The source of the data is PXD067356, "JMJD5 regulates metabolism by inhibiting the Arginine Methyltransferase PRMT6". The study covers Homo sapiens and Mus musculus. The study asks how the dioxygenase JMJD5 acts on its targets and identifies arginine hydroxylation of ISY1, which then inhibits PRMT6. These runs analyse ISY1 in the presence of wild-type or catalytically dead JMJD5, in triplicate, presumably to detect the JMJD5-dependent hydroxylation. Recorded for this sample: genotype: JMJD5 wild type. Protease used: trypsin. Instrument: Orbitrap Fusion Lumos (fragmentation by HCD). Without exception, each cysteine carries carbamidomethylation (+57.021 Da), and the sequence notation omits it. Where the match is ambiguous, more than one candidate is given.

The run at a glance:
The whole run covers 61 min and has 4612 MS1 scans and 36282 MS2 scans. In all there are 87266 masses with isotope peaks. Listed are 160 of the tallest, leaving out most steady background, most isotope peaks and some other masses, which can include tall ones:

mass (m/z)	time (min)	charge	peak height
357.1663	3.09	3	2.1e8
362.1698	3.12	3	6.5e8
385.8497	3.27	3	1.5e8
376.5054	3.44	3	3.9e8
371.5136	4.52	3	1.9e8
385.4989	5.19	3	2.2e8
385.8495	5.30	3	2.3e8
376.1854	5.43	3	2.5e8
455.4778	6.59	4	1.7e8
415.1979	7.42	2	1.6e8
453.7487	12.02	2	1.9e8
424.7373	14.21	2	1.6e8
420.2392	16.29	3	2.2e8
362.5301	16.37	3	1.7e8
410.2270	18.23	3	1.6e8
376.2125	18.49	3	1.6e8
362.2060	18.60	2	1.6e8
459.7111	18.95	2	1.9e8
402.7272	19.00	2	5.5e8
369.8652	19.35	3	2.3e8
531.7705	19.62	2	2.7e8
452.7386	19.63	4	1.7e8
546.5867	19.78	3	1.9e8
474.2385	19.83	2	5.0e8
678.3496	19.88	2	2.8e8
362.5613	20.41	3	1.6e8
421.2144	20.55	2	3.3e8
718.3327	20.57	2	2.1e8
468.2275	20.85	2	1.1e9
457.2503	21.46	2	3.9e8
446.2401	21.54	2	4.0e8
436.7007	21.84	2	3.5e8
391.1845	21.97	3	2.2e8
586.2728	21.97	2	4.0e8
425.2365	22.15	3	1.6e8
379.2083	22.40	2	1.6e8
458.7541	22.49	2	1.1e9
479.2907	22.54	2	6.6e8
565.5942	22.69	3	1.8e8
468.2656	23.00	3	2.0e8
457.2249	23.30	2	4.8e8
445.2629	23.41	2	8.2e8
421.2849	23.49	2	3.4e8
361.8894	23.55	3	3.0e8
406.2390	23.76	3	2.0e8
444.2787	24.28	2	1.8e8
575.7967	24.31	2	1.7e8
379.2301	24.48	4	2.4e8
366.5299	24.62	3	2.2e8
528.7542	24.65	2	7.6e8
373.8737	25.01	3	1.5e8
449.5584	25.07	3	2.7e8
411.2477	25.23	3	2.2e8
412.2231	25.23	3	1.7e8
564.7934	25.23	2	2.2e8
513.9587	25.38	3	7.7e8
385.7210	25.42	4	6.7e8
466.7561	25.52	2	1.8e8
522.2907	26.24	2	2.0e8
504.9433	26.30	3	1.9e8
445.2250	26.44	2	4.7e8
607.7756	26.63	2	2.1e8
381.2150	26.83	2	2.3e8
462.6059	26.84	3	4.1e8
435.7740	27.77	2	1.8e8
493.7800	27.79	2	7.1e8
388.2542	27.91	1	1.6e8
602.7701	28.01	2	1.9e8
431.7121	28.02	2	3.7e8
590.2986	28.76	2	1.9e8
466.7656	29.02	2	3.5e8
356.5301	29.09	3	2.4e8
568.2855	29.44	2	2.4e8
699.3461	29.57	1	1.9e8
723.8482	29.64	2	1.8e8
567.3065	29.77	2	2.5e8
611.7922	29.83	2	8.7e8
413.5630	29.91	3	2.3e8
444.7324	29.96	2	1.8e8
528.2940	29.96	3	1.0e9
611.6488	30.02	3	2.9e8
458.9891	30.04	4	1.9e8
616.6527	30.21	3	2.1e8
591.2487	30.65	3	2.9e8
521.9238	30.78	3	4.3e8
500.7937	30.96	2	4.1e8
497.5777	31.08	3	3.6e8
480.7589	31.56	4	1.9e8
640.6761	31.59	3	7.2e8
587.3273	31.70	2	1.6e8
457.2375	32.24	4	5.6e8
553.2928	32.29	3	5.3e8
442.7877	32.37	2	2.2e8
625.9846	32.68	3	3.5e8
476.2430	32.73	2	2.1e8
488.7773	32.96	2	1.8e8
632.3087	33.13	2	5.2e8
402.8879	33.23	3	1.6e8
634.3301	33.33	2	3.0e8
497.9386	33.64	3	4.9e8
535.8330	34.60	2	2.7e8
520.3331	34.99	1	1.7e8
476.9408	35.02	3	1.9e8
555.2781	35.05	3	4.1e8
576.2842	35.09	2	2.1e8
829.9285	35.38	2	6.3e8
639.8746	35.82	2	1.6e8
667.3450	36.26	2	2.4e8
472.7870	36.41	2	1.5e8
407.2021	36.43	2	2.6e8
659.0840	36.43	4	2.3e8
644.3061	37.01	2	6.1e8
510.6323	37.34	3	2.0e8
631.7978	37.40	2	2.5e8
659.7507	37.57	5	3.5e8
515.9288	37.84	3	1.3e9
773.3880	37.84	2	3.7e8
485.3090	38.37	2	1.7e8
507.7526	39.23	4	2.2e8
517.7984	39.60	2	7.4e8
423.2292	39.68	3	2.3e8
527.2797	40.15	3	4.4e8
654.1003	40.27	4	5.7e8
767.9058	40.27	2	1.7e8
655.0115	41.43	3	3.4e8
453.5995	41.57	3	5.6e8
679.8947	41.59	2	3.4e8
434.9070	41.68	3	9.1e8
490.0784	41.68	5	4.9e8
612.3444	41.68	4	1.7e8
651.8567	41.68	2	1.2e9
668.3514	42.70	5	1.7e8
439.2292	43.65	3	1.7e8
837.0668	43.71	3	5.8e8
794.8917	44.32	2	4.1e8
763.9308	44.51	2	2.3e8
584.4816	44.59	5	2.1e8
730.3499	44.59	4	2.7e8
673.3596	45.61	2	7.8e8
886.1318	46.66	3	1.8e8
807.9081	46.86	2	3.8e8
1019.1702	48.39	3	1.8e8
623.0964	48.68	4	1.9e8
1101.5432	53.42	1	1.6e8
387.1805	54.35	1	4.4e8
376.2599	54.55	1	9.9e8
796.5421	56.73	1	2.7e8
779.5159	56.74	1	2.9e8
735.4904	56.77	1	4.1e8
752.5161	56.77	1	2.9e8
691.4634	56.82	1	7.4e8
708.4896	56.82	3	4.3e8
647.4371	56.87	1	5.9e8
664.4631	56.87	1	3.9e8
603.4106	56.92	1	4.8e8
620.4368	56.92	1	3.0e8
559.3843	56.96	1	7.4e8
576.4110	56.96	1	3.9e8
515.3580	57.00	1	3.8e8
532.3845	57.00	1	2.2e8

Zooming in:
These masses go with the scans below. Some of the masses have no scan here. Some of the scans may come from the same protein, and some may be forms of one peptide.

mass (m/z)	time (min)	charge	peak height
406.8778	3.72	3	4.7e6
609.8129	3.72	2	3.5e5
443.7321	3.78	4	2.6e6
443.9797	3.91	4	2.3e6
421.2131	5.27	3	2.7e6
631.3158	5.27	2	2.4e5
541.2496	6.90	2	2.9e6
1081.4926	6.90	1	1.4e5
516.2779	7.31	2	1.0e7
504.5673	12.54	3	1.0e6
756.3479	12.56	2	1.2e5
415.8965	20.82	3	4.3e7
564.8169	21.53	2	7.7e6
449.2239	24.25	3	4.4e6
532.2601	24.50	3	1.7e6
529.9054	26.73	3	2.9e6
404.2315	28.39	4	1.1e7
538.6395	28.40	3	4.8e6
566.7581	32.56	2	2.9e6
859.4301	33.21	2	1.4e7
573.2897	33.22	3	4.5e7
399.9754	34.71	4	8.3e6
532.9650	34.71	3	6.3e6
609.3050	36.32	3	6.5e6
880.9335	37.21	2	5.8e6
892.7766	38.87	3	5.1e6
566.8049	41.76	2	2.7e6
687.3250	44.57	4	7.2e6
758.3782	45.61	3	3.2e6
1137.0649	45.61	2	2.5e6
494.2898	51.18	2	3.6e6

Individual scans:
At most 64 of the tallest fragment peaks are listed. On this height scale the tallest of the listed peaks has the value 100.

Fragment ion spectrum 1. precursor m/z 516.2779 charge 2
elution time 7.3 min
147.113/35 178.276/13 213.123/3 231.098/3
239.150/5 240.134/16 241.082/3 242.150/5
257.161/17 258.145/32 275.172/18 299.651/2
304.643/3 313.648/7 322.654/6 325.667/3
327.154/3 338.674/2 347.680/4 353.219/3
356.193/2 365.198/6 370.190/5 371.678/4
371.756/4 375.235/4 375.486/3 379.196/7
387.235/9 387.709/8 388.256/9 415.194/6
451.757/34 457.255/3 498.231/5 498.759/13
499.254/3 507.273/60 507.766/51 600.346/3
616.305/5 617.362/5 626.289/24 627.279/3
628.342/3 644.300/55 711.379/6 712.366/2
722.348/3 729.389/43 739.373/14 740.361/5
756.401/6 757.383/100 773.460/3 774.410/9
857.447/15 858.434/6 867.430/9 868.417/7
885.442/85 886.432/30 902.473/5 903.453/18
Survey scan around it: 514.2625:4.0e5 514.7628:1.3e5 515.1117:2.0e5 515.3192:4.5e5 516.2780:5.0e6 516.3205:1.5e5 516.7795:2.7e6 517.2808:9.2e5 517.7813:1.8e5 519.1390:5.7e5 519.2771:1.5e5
Peptide: EERTQLQK
Assignment confidence: 99%
Peak annotations: y1 = 147.113, a2 = 231.098, b2-H2O = 241.082, internal QL = 242.150, y2-H2O = 257.161, y2-NH3 = 258.145, y2 = 275.172, b5-H2O^2 = 313.648, b5^2 = 322.654, b6-H2O^2 = 370.190, b6^2 = 379.196, y6^2 = 387.235, y3 = 388.256, b3 = 415.194, y7^2 = 451.757, b4-H2O = 498.231, precursor-H2O^2 = 507.273, precursor-NH3^2 = 507.766, a5 = 616.305, y5 = 617.362, b5-H2O = 626.289, b5-NH3 = 627.279, b5 = 644.300, a6 = 729.389, b6-H2O = 739.373, b6-NH3 = 740.361, b6 = 757.383, y6 = 773.460, a7 = 857.447, b7-H2O = 867.430, b7-NH3 = 868.417, b7 = 885.442

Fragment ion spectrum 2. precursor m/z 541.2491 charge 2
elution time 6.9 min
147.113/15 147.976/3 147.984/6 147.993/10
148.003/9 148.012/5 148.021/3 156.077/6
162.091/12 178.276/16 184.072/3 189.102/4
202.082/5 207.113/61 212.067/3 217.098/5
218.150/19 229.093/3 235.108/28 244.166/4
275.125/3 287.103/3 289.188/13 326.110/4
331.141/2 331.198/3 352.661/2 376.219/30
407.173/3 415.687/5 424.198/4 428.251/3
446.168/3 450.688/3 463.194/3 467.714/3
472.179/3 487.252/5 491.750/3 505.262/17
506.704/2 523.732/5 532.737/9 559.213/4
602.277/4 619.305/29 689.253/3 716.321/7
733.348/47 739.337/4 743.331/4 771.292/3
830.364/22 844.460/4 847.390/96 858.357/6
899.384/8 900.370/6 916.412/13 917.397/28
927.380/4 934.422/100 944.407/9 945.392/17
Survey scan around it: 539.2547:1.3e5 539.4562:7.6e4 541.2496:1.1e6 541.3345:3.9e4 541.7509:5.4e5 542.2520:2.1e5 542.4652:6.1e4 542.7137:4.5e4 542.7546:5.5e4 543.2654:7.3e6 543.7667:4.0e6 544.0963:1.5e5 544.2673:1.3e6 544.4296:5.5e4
Peptide: FSNNNESAAK
Assignment confidence: 99%
Peak annotations: y1 = 147.113, internal SN-H2O = 184.072, internal SN = 202.082, a2 = 207.113, b2-H2O = 217.098, y2 = 218.150, internal NN = 229.093, b2 = 235.108, y3 = 289.188, b3-H2O = 331.141, y4 = 376.219, y8-NH3^2 = 415.687, y8^2 = 424.198, b4-NH3 = 446.168, b4 = 463.194, y9^2 = 467.714, internal NNNE = 472.179, y5-H2O = 487.252, y5 = 505.262, precursor-NH3^2 = 532.737, y6-NH3 = 602.277, y6 = 619.305, b6-NH3 = 689.253, y7-NH3 = 716.321, y7 = 733.348, y8-NH3 = 830.364, y8 = 847.390, y9-H2O = 916.412, y9-NH3 = 917.397, y9 = 934.422

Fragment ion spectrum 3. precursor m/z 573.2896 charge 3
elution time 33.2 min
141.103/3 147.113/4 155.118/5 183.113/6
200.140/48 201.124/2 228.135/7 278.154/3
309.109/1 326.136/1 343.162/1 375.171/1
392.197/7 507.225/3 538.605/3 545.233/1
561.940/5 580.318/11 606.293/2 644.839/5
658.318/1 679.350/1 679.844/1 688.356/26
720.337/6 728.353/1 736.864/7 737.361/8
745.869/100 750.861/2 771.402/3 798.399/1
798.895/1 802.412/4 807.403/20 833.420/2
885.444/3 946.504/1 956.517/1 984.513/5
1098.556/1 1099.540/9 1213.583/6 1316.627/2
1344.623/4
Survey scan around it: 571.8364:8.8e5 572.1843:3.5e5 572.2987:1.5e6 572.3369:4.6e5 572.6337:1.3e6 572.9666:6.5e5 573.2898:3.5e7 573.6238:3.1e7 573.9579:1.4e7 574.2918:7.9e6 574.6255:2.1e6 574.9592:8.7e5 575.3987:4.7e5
Peptide: NIDSEGRILNVDNMK
Assignment confidence: 99%
Peak annotations: y1 = 147.113, a2 = 200.140, b2 = 228.135, y2 = 278.154, b3-NH3 = 326.136, b3 = 343.162, y3-NH3 = 375.171, y3 = 392.197, y4 = 507.225, y10^2 = 580.318, y5 = 606.293, y11^2 = 644.839, y12-H2O^2 = 679.350, y12-NH3^2 = 679.844, y12^2 = 688.356, y6 = 720.337, y13-H2O^2 = 736.864, y13-NH3^2 = 737.361, y13^2 = 745.869, y14^2 = 802.412, y7 = 833.420, b8 = 885.444, y8 = 946.504

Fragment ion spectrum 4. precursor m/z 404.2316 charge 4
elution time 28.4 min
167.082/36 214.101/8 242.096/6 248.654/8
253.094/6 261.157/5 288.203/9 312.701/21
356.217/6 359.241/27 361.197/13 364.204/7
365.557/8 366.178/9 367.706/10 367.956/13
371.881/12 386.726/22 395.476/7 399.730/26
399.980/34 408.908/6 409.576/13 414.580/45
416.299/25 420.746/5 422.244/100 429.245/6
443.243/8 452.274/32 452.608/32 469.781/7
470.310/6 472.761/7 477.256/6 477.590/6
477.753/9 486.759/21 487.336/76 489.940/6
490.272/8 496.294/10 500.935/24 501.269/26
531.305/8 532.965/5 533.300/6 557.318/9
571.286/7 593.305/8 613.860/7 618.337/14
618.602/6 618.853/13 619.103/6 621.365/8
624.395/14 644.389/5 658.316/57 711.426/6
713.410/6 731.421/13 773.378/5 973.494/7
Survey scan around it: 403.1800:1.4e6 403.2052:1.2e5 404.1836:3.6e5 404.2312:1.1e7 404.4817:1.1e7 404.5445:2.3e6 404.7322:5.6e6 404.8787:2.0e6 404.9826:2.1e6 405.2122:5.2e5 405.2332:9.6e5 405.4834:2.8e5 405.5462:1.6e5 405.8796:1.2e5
Peptide: QMIFRGGLSHALRK
Assignment confidence: 99%
Peak annotations: b2-H2O = 242.096, y5^2 = 312.701, y6^2 = 356.217, internal FRG = 361.197, y10^3 = 365.557, precursor-H2O^4 = 399.730, precursor-NH3^4 = 399.980, y11^3 = 414.580, y3 = 416.299, b8-H2O^2 = 443.243, y12^3 = 452.274, y12^3 iso1 = 452.608, y9^2 = 469.781, y4-NH3 = 470.310, b9-H2O^2 = 486.759, y4 = 487.336, b13^3 = 489.940, b13^3 iso1 = 490.272, y11^2 = 621.365, y5 = 624.395, y6 = 711.426, b7-NH3 = 773.378, b9-NH3 = 973.494

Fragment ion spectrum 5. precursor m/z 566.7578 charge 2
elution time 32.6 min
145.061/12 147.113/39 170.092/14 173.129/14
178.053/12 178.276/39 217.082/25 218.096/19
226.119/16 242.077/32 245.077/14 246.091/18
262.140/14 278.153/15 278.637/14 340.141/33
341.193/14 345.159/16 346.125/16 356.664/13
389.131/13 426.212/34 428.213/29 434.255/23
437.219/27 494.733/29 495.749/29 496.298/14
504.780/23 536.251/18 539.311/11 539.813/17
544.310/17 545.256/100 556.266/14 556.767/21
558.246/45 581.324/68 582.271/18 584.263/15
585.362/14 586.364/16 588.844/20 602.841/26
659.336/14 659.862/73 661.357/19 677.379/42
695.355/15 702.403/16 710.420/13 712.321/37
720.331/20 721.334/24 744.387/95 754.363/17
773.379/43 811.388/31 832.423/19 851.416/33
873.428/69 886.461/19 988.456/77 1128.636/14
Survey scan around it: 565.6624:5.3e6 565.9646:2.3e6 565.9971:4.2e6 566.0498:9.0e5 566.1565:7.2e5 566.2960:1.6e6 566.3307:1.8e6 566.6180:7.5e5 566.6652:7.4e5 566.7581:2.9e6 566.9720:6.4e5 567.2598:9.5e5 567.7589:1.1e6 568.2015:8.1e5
Peptide: (carb)-TDEYFRMK
Assignment confidence: 90%
Peak annotations: b1 = 145.061, y1 = 147.113, b2-H2O = 242.077, y2 = 278.153, b3 = 389.131, y6-H2O^2 = 428.213, y3 = 434.255, y6^2 = 437.219, y7^2 = 494.733, precursor-NH3^2 = 558.246, y4 = 581.324, y5 = 744.387, y6 = 873.428, y7 = 988.456

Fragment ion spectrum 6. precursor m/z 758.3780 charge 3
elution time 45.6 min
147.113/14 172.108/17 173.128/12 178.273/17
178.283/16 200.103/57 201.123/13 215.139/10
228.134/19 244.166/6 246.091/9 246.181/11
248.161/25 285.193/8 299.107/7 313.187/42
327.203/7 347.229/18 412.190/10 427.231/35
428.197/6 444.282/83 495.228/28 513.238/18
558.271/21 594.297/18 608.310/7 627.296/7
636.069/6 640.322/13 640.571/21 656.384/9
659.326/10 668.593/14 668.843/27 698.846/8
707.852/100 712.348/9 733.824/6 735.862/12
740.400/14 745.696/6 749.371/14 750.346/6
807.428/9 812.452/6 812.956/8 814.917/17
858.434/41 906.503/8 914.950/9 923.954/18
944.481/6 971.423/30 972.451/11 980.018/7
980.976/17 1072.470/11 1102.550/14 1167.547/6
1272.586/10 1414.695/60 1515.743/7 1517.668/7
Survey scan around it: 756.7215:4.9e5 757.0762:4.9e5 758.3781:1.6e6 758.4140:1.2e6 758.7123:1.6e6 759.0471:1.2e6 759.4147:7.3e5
Peptide: (carb)-GVLNMSLTPSQGTHTFDPVTK
Assignment confidence: 90%
Peak annotations: y1 = 147.113, a2 = 172.108, internal SL-CO = 173.128, b2 = 200.103, internal SL = 201.123, internal LT = 215.139, internal LN = 228.134, internal NM = 246.091, y2 = 248.161, a3 = 285.193, b3 = 313.187, internal VLN = 327.203, y3 = 347.229, b4 = 427.231, y4 = 444.282, b5 = 558.271, b6-H2O = 627.296, y12^2 = 659.326, y13-H2O^2 = 698.846, y13^2 = 707.852, y14-H2O^2 = 749.371, y7 = 807.428, y15^2 = 814.917, y16^2 = 858.434, y17-H2O^2 = 914.950, y17^2 = 923.954, y8 = 944.481, y18^2 = 980.976, y10 = 1102.550, y13 = 1414.695, y14 = 1515.743

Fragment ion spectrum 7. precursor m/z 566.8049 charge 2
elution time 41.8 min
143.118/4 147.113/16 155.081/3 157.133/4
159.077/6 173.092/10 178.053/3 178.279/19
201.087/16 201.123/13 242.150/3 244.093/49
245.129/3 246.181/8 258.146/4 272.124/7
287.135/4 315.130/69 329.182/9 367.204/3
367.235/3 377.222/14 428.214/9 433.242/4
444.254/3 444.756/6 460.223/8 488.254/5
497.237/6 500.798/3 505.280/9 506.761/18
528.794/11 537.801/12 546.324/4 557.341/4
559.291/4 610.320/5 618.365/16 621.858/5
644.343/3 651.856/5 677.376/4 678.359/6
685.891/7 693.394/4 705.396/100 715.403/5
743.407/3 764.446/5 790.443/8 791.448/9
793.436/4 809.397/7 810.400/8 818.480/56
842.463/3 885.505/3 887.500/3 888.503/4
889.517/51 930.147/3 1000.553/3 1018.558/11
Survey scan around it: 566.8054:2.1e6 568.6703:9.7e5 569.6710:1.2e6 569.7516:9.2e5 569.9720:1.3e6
Peptide: (carb)-AEAISLQMVK
Assignment confidence: 90%
Peak annotations: y1 = 147.113, internal EA-CO = 173.092, internal EA = 201.087, internal IS = 201.123, internal LQ = 242.150, b2 = 244.093, y2 = 246.181, a3 = 287.135, b3 = 315.130, internal SLQ = 329.182, y3 = 377.222, b4 = 428.214, internal SLQM = 460.223, y4-NH3 = 488.254, b5-H2O = 497.237, y4 = 505.280, b6-H2O = 610.320, y5 = 618.365, y6 = 705.396, y7 = 818.480, y8 = 889.517, y9-H2O = 1000.553, y9 = 1018.558

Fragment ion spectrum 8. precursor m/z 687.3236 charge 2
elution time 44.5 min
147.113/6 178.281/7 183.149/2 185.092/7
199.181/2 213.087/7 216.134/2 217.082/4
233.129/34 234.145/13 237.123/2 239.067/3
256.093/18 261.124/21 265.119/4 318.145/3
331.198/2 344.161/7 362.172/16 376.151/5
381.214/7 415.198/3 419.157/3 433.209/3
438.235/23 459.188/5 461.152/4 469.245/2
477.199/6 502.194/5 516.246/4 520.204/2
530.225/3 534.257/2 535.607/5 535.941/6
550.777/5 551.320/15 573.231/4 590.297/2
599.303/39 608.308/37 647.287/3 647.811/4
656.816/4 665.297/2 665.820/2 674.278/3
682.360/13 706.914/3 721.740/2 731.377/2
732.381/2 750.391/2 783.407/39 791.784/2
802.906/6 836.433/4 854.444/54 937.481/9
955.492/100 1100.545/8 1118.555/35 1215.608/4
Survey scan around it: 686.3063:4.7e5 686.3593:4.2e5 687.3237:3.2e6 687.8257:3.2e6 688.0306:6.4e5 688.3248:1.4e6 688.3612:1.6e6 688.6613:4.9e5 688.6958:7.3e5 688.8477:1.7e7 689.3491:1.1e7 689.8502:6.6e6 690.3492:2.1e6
Peptide: (carb)-DPYTATMIGFSK
Assignment confidence: 75%
Competing matches: anything else (25%)
Peak annotations: y1 = 147.113, y2-H2O = 216.134, internal PY-CO = 233.129, y2 = 234.145, internal YT-CO = 237.123, b2 = 256.093, internal PY = 261.124, internal YT = 265.119, internal PYT-H2O = 344.161, internal PYT = 362.172, y3 = 381.214, b3 = 419.157, internal PYTA = 433.209, y4 = 438.235, y9-H2O^2 = 469.245, b4-H2O = 502.194, b4 = 520.204, internal PYTAT = 534.257, y10-H2O^2 = 550.777, y5 = 551.320, b5-H2O = 573.231, y11-H2O^2 = 599.303, y11^2 = 608.308, internal PYTATM = 665.297, b6-H2O = 674.278, y6 = 682.360, y7 = 783.407, y8-H2O = 836.433, y8 = 854.444, y9-H2O = 937.481, y9 = 955.492, y10-H2O = 1100.545, y10 = 1118.555, y11 = 1215.608

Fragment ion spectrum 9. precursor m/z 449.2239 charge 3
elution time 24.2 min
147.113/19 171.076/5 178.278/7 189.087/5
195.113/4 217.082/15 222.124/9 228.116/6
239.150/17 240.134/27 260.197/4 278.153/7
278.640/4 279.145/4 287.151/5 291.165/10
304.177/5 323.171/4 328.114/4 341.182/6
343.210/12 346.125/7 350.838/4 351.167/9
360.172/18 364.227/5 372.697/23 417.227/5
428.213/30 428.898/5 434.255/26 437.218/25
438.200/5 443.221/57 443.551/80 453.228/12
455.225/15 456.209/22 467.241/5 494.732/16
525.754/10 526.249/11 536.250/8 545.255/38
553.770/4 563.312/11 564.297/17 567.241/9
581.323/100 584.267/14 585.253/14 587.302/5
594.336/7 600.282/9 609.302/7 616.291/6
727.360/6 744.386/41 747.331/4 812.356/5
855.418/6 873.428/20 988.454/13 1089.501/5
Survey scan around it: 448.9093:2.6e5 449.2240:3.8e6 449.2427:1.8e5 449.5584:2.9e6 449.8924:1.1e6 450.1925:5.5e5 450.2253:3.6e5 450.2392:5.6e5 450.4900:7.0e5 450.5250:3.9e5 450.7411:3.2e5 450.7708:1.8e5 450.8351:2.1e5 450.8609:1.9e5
Relative to scan 5, this peptide measures about 213.15 Da heavier. The peaks in common include that scan's y2, y3, y4, y5, y6, y6^2, y7 and y7^2.
Peptide: QKTDEYFRMK
Assignment confidence: 99%
Peak annotations: y1 = 147.113, internal TD-CO = 189.087, internal TD = 217.082, b4-H2O^2 = 228.116, b2-H2O = 239.150, b2-NH3 = 240.134, y2 = 278.153, y4^2 = 291.165, internal FR = 304.177, internal TDE-H2O = 328.114, b3-NH3 = 341.182, internal TDE = 346.125, y5^2 = 372.697, y3-NH3 = 417.227, y6-H2O^2 = 428.213, y3 = 434.255, y6^2 = 437.218, precursor-H2O^3 = 443.221, precursor-NH3^3 = 443.551, b4-H2O = 455.225, b4-NH3 = 456.209, internal YFR = 467.241, y7^2 = 494.732, b8-H2O^2 = 525.754, b8-NH3^2 = 526.249, y8-H2O^2 = 536.250, y8^2 = 545.255, y4-H2O = 563.312, y4-NH3 = 564.297, y4 = 581.323, b5-H2O = 584.267, b5-NH3 = 585.253, b9^2 = 600.282, y9^2 = 609.302, y5-NH3 = 727.360, y5 = 744.386, b6-H2O = 747.331, y6-H2O = 855.418, y6 = 873.428, y7 = 988.454, y8 = 1089.501

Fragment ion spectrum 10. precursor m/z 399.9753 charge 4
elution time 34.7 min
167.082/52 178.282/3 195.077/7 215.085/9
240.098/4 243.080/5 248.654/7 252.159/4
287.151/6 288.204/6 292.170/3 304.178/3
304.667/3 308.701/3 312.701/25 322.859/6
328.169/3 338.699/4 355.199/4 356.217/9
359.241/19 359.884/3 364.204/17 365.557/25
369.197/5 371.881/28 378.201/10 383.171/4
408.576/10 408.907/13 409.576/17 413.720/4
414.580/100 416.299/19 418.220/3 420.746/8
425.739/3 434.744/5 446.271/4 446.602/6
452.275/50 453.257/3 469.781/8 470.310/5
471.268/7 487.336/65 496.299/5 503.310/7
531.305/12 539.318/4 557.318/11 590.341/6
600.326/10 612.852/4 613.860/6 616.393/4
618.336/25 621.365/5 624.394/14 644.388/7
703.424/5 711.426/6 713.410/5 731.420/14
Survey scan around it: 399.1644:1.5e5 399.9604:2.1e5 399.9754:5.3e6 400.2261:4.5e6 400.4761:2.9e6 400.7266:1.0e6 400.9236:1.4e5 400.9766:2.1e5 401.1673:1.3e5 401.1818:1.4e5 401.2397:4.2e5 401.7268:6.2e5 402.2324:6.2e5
Relative to scan 4, the neutral mass is about 17.03 Da lighter. The peaks in common include that scan's y5^2, y6, y6^2, y9^2, y10^3, y11^2, y11^3 and y12^3.
Peptide: (pyro)-QMIFRGGLSHALRK
Assignment confidence: 99%
Peak annotations: a2 = 215.085, b2 = 243.080, internal FR = 304.178, y5^2 = 312.701, a3 = 328.169, y6^2 = 356.217, y10^3 = 365.557, y11^3 = 414.580, y3 = 416.299, internal FRGG = 418.220, y12^3 = 452.275, y9^2 = 469.781, y4-NH3 = 470.310, y4 = 487.336, y10-NH3^2 = 539.318, y11-NH3^2 = 612.852, y11^2 = 621.365, y5 = 624.394, y6 = 711.426

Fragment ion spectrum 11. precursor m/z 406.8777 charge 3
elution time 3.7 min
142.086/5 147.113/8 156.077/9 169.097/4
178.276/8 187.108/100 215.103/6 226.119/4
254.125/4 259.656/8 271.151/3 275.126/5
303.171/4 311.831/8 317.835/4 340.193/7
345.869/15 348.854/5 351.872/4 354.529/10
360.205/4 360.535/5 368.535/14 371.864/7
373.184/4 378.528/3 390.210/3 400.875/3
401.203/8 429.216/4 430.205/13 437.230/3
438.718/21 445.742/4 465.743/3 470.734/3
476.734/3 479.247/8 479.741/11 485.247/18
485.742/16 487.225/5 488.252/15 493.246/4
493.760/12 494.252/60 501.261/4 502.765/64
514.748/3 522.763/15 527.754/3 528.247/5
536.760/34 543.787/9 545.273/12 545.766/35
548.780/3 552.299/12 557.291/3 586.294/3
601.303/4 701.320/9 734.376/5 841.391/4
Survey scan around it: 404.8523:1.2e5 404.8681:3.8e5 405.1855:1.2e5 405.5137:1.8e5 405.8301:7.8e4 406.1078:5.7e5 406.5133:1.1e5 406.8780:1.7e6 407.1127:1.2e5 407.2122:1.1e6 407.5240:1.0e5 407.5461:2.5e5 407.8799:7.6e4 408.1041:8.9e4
Peptide: DVNRTDRTNK
Assignment confidence: 99%
Peak annotations: y1 = 147.113, a2 = 187.108, b2 = 215.103, y4^2 = 259.656, internal NR = 271.151, y9^3 = 368.535, internal RTD = 373.184, precursor-H2O^3 = 400.875, precursor-NH3^3 = 401.203, b7^2 = 429.216, y7-NH3^2 = 437.230, y7^2 = 445.742, b8-H2O^2 = 470.734, b8^2 = 479.741, b4 = 485.247, internal NRTD = 487.225, y8-H2O^2 = 493.760, y8-NH3^2 = 494.252, y8^2 = 502.765, b9-H2O^2 = 527.754, b9-NH3^2 = 528.247, b9^2 = 536.760, y9-NH3^2 = 543.787, y9^2 = 552.299, b5 = 586.294, b6 = 701.320, y6 = 734.376

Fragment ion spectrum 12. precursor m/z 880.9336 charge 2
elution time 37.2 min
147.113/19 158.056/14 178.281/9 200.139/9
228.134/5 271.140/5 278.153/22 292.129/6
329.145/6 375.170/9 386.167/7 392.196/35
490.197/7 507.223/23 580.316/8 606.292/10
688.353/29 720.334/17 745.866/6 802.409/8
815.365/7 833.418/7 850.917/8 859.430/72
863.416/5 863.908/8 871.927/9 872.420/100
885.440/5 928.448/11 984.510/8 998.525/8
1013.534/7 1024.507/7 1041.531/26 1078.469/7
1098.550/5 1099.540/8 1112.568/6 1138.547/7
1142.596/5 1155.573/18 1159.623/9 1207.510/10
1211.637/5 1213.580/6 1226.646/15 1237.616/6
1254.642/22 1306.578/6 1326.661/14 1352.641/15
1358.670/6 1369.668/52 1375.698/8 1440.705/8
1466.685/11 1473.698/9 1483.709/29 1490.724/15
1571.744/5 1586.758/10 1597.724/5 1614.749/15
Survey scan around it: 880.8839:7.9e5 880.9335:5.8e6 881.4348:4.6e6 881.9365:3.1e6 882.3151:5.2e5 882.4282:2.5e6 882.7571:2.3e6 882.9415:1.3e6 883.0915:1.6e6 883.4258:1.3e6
Relative to scan 3, this peptide measures about 43.01 Da heavier. Shared peaks include scan 3's y4, y5, y6, y7, y10^2, y12^2, y13^2 and y14^2. Moved by the same mass: that scan's b2 to 271.140, b3 to 386.167, b8 to 928.448.
Peptide: (carb)-NIDSEGRILNVDNMK
Assignment confidence: 80%
Competing matches: anything else (20%)
Peak annotations: y1 = 147.113, b1 = 158.056, internal LN-CO = 200.139, internal LN = 228.134, b2 = 271.140, y2 = 278.153, internal NVD = 329.145, y3-NH3 = 375.170, b3 = 386.167, y3 = 392.196, y4-NH3 = 490.197, y4 = 507.223, y10^2 = 580.316, y5 = 606.292, y12^2 = 688.353, y6 = 720.334, y13^2 = 745.866, y14^2 = 802.409, b7 = 815.365, y7 = 833.418, precursor-H2O^2 = 871.927, precursor-NH3^2 = 872.420, b8 = 928.448, a9 = 1013.534, b9-NH3 = 1024.507, b9 = 1041.531, b10-NH3 = 1138.547, y10-NH3 = 1142.596, b10 = 1155.573, y10 = 1159.623, a11 = 1226.646, b11-NH3 = 1237.616, b11 = 1254.642, b12-NH3 = 1352.641, y12-NH3 = 1358.670, b12 = 1369.668, y12 = 1375.698, b13-NH3 = 1466.685, y13-NH3 = 1473.698, b13 = 1483.709, y13 = 1490.724, a14 = 1586.758, b14-NH3 = 1597.724, b14 = 1614.749

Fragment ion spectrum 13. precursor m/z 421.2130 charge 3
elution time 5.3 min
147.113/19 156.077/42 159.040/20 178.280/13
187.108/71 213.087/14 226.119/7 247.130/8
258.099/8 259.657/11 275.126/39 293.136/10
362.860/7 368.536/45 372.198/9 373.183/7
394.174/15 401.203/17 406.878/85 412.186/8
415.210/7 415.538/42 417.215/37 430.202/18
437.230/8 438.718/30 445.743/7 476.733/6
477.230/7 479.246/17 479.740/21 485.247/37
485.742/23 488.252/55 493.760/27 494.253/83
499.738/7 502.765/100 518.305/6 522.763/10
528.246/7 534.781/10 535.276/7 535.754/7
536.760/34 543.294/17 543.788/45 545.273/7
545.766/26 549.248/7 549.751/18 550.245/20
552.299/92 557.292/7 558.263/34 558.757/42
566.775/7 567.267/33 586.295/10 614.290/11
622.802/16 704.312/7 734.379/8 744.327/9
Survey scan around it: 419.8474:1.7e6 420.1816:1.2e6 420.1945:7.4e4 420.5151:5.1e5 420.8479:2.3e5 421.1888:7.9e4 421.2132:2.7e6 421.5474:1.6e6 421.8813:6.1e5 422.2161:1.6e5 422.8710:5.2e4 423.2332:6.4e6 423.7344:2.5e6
Relative to scan 11, this peptide measures about 43.01 Da heavier. Shared peaks include scan 11's y1, y4^2, y6, y7^2, y8^2, y9^2 and y9^3. Shifted by that mass, divided by the ion's charge: that scan's b6 to 744.327, b9^2 to 558.263.
Peptide: (carb)-DVNRTDRTNK
Assignment confidence: 85%
Competing matches: anything else (15%)
Peak annotations: y1 = 147.113, b1 = 159.040, y4^2 = 259.657, y9^3 = 368.536, internal NRT = 372.198, internal RTD = 373.183, precursor-H2O^3 = 415.210, precursor-NH3^3 = 415.538, y7-NH3^2 = 437.230, y7^2 = 445.743, y8-H2O^2 = 493.760, y8-NH3^2 = 494.253, y8^2 = 502.765, y4 = 518.305, y9-H2O^2 = 543.294, y9-NH3^2 = 543.788, b9-NH3^2 = 549.751, y9^2 = 552.299, b9^2 = 558.263, y6 = 734.379, b6 = 744.327

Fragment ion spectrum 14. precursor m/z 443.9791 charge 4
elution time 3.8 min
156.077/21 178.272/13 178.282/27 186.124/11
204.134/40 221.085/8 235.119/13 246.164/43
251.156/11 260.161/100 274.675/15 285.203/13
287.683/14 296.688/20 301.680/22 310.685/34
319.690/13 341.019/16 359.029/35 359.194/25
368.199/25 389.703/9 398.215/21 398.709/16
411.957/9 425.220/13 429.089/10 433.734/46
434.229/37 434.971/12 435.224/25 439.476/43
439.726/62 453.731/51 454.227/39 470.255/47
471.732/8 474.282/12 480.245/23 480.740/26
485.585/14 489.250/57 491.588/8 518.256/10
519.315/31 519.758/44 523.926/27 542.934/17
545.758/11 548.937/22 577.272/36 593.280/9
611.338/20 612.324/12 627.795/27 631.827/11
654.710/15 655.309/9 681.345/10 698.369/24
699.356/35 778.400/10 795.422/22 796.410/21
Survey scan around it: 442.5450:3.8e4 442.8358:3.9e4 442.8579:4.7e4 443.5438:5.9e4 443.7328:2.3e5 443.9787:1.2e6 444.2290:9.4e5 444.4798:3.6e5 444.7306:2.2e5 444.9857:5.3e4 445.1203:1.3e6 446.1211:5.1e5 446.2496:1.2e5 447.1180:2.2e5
Peptide: RKPHTN(deam)GDAPSHRNGK
Assignment confidence: 95%
Peak annotations: y2-H2O = 186.124, y2 = 204.134, internal PH = 235.119, b4-H2O^2 = 251.156, b4^2 = 260.161, b2 = 285.203, b5-H2O^2 = 301.680, b5^2 = 310.685, b6-H2O^2 = 359.194, b6^2 = 368.199, y7-NH3^2 = 389.703, y7^2 = 398.215, y8-NH3^2 = 425.220, y8^2 = 433.734, precursor-H2O^4 = 439.476, precursor-NH3^4 = 439.726, b8^2 = 454.227, y4 = 474.282, b9-H2O^2 = 480.740, b4 = 519.315, y10^2 = 519.758, b14^3 = 523.926, b15^3 = 542.934, y11^2 = 577.272, y5 = 611.338, y12^2 = 627.795, y6-NH3 = 681.345, y6 = 698.369, y7-NH3 = 778.400, y7 = 795.422

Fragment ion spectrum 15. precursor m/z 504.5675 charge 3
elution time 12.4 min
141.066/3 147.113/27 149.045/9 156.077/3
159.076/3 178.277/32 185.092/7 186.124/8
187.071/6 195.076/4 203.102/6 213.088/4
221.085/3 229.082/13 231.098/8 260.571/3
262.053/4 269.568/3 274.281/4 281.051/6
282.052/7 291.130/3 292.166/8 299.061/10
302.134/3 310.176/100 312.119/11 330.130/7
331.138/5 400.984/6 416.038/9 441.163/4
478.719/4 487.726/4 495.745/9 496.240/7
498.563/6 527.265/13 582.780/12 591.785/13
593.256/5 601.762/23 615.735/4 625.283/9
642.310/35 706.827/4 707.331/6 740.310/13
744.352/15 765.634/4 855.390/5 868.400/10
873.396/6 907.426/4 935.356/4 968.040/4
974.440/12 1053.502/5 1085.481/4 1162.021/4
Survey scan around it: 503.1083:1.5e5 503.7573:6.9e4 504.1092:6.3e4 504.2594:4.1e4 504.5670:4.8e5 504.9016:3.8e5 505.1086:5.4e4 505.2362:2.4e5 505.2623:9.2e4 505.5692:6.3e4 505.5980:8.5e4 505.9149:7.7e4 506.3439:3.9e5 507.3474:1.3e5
Peptide: (ac)-GETEGKKDEADYK
Assignment confidence: 99%
Peak annotations: y1 = 147.113, internal EG-CO = 159.076, internal GK = 186.124, internal EG = 187.071, internal ET-CO = 203.102, internal ET-H2O = 213.088, b2 = 229.082, internal ET = 231.098, y2-H2O = 292.166, a3 = 302.134, y2 = 310.176, b3-H2O = 312.119, b3 = 330.130, b4-H2O = 441.163, y4 = 496.240, precursor-H2O^3 = 498.563, y9^2 = 527.265, y10-H2O^2 = 582.780, y10^2 = 591.785, b11^2 = 601.762, y5 = 625.283, y11^2 = 642.310, y12^2 = 706.827, y12^2 iso1 = 707.331, y6 = 740.310, y7 = 868.400

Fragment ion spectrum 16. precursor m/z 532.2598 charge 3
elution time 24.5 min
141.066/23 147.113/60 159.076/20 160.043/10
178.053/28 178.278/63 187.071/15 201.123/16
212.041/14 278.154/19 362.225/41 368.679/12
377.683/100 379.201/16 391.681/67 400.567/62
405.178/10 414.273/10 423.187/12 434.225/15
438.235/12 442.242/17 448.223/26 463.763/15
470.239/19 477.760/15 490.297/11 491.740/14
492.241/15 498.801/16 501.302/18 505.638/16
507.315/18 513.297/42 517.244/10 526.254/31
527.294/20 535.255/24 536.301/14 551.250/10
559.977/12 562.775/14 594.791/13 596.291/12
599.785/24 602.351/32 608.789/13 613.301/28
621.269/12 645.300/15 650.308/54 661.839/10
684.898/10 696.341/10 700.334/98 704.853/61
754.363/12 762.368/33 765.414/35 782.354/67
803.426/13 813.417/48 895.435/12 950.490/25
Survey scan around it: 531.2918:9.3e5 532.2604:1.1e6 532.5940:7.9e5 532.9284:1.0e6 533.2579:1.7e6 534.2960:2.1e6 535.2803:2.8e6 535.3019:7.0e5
Peptide: ADSQRSHLSSFTMK
Assignment confidence: 99%
Peak annotations: y1 = 147.113, a2 = 159.076, b2 = 187.071, internal LS = 201.123, y2 = 278.154, y3 = 379.201, b7^2 = 391.681, internal SSFT = 423.187, b8^2 = 448.223, y12^3 = 470.239, b9^2 = 491.740, b9^2 iso1 = 492.241, precursor-H2O^3 = 526.254, b10^2 = 535.255, b11-H2O^2 = 599.785, b11^2 = 608.789, y5 = 613.301, b6 = 645.300, b12-H2O^2 = 650.308, y12-NH3^2 = 696.341, y6 = 700.334, y12^2 = 704.853, a7 = 754.363, y13^2 = 762.368, b7 = 782.354, y7 = 813.417, b8 = 895.435

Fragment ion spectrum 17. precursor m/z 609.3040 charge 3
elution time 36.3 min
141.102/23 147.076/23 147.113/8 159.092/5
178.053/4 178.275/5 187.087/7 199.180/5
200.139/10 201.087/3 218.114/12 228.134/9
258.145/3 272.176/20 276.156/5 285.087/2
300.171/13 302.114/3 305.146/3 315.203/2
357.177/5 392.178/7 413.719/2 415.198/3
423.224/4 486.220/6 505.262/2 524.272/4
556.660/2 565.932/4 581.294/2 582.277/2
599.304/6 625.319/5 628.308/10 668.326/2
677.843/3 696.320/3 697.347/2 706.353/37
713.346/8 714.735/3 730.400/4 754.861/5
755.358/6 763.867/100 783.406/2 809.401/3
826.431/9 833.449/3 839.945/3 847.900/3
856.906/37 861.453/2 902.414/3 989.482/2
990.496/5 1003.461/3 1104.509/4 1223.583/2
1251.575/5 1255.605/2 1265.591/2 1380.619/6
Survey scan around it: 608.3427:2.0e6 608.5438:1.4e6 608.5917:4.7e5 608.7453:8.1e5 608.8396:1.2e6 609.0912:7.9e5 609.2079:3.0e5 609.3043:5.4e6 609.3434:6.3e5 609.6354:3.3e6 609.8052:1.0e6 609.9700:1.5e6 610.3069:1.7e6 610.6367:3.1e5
Peptide: LWDGVSNRCITTFEK
Assignment confidence: 99%
Peak annotations: y1 = 147.113, imm(W) = 159.092, y2-H2O = 258.145, a2 = 272.176, y2 = 276.156, b2 = 300.171, internal WD = 302.114, b3 = 415.198, y3 = 423.224, y4 = 524.272, y5 = 625.319, y10^2 = 628.308, y11^2 = 677.843, y12-H2O^2 = 697.347, y12^2 = 706.353, y13-H2O^2 = 754.861, y13-NH3^2 = 755.358, y13^2 = 763.867, y14-H2O^2 = 847.900, y14^2 = 856.906, y10 = 1255.605
Looks chimeric with: NLEELNISSAQ, 2+, precursor 609.30. Ions: y1 = 147.076, y2 = 218.114, b2 = 228.134, y3 = 305.146, b3 = 357.177, y4 = 392.178, b4 = 486.220, y5 = 505.262, b5 = 599.304, b6 = 713.346, b7 = 826.431

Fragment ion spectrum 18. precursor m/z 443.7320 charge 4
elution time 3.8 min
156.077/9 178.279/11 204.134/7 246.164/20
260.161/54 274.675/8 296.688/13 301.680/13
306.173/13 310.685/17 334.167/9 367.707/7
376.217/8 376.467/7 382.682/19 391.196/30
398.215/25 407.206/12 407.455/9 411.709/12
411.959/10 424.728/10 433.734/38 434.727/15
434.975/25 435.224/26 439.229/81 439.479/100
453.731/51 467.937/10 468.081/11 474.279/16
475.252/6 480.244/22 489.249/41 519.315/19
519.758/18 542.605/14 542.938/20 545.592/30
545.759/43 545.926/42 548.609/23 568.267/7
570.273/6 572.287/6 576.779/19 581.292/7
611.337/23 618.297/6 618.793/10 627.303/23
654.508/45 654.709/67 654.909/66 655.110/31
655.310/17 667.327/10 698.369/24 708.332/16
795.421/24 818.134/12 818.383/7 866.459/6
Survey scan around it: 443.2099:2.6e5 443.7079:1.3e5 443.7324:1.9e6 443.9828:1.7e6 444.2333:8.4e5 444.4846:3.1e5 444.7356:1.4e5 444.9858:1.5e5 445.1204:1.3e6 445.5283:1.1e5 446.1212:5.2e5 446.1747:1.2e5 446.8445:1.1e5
Against scan 14, the neutral mass is about 0.99 Da lighter. Shared peaks include that scan's y2, y4, y5, y6, y7, y7^2, y8^2 and y10^2. Moved by the same mass, divided by the ion's charge: scan 14's b6^2 to 367.707, b8^2 to 453.731, b15^3 to 542.605, y11^2 to 576.779, y12^2 to 627.303.
Peptide: RKPHTNGDAPSHRNGK
Assignment confidence: 99%
Peak annotations: y2 = 204.134, b4^2 = 260.161, b5-H2O^2 = 301.680, y5^2 = 306.173, b5^2 = 310.685, b6^2 = 367.707, y7^2 = 398.215, y8-H2O^2 = 424.728, y8^2 = 433.734, precursor-H2O^4 = 439.229, precursor-NH3^4 = 439.479, b8^2 = 453.731, y4 = 474.279, b9-H2O^2 = 480.244, b9^2 = 489.249, b4 = 519.315, y10^2 = 519.758, b15^3 = 542.605, b15^3 iso1 = 542.938, y11-NH3^2 = 568.267, b11-H2O^2 = 572.287, y11^2 = 576.779, b11^2 = 581.292, y5 = 611.337, y12-H2O^2 = 618.297, y12-NH3^2 = 618.793, y12^2 = 627.303, y6 = 698.369, y7 = 795.421, y8 = 866.459

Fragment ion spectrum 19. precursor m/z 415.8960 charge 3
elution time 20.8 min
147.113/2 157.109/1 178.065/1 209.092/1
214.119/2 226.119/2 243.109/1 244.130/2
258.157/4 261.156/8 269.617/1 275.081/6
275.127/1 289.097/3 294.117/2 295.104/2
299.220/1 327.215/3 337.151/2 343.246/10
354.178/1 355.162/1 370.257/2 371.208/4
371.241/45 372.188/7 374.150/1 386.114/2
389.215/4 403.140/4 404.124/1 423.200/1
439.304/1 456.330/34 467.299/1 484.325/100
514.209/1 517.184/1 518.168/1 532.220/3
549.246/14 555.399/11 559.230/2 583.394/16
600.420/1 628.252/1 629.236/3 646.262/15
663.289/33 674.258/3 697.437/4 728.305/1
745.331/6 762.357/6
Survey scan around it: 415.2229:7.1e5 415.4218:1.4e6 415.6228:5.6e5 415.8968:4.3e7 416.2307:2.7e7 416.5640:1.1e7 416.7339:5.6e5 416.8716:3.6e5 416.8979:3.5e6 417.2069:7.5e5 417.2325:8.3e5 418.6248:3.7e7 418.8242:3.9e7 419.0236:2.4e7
Peptide: RTLLVNCQNK
Assignment confidence: 99%
Peak annotations: y1 = 147.113, internal VN = 214.119, internal QN = 243.109, y2-NH3 = 244.130, b2 = 258.157, y2 = 261.156, internal NC = 275.081, y4^2 = 275.127, internal CQ = 289.097, a3 = 343.246, b3 = 371.241, y3-NH3 = 372.188, internal VNC = 374.150, y3 = 389.215, internal NCQ = 403.140, a4 = 456.330, b4-NH3 = 467.299, b4 = 484.325, internal NCQN = 517.184, y4-NH3 = 532.220, y4 = 549.246, a5 = 555.399, b5 = 583.394, y5-NH3 = 646.262, y5 = 663.289, b6 = 697.437, y6-NH3 = 745.331, y6 = 762.357

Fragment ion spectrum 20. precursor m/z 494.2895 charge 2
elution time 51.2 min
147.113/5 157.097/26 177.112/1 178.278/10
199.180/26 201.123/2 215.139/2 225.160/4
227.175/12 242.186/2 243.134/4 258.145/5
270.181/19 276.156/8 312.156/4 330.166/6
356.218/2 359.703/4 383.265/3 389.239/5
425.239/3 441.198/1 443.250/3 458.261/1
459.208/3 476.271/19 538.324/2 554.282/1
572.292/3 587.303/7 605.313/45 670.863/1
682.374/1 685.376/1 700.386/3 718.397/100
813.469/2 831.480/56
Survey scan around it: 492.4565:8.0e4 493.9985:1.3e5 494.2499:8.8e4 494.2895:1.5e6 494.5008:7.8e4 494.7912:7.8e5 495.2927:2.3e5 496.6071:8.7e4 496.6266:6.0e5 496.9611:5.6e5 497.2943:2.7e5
Peptide: (carb)-LLIESLEK
Assignment confidence: 85%
Competing matches: anything else (15%)
Peak annotations: y1 = 147.113, b1 = 157.097, internal LI-CO = 199.180, internal SL = 201.123, internal IE-CO = 215.139, internal LI = 227.175, a2 = 242.186, internal IE = 243.134, y2-H2O = 258.145, b2 = 270.181, y2 = 276.156, internal IES-H2O = 312.156, internal IES = 330.166, internal LIE = 356.218, y6^2 = 359.703, b3 = 383.265, y3 = 389.239, internal LIES = 443.250, y4-H2O = 458.261, internal ESLE = 459.208, y4 = 476.271, y5-H2O = 587.303, y5 = 605.313, y6-H2O = 700.386, y6 = 718.397, y7-H2O = 813.469, y7 = 831.480

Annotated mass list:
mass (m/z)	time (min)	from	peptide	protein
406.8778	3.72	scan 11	DVNRTDRTNK	TBC1D15
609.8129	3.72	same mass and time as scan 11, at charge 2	DVNRTDRTNK	TBC1D15
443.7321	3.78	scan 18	RKPHTNGDAPSHRNGK	TBC1D15
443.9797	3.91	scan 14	RKPHTN(deam)GDAPSHRNGK	TBC1D15
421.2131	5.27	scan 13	(carb)-DVNRTDRTNK	TBC1D15
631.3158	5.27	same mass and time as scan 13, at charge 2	(carb)-DVNRTDRTNK	TBC1D15
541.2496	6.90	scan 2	FSNNNESAAK	DNAL4
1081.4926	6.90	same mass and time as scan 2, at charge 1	FSNNNESAAK	DNAL4
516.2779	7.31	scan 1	EERTQLQK	TBC1D15
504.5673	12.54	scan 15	(ac)-GETEGKKDEADYK	DNAL4
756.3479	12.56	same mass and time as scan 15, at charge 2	(ac)-GETEGKKDEADYK	DNAL4
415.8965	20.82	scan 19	RTLLVNCQNK	TBC1D15
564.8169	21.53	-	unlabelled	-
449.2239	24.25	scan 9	QKTDEYFRMK	TBC1D15
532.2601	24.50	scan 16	ADSQRSHLSSFTMK	a variant or close relative of RAPGEF1
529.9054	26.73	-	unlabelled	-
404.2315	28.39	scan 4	QMIFRGGLSHALRK	TBC1D15
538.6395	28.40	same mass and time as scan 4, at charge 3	QMIFRGGLSHALRK	TBC1D15
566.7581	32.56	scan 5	(carb)-TDEYFRMK	TBC1D15 (or a close relative)
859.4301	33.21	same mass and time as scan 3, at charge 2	NIDSEGRILNVDNMK	TBC1D15
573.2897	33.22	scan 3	NIDSEGRILNVDNMK	TBC1D15
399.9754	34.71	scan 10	(pyro)-QMIFRGGLSHALRK	TBC1D15
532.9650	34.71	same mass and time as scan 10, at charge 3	(pyro)-QMIFRGGLSHALRK	TBC1D15
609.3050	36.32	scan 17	LWDGVSNRCITTFEK	CSTF1
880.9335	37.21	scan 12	(carb)-NIDSEGRILNVDNMK (uncertain)	TBC1D15, if the peptide is right
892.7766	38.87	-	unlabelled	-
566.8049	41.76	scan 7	(carb)-AEAISLQMVK	TBC1D15
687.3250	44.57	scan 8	(carb)-DPYTATMIGFSK (uncertain)	TBC1D15, if the peptide is right
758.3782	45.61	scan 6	(carb)-GVLNMSLTPSQGTHTFDPVTK	AP3M2
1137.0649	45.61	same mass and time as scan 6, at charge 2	(carb)-GVLNMSLTPSQGTHTFDPVTK	AP3M2
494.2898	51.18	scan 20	(carb)-LLIESLEK	TBC1D15

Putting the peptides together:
- Scans 1, 3, 4, 5, 7, 9, 10, 11, 13, 14, 18, 19 and 20: 10 peptides of TBC1 domain family member 15 (TBC1D15, Q8TC07). These scans cover residues 108-123, 172-179, 191-200, 325-353, 370-387, 414-423 and 607-616 of its 691 residues. 1 of the peptides could also come from a close relative. Scans 8 and 12 may belong here too.
- Scans 2 and 15: 2 peptides of Dynein axonemal light chain 4 (DNAL4, O96015). These scans cover residues 2-14 and 46-55 of its 105 residues.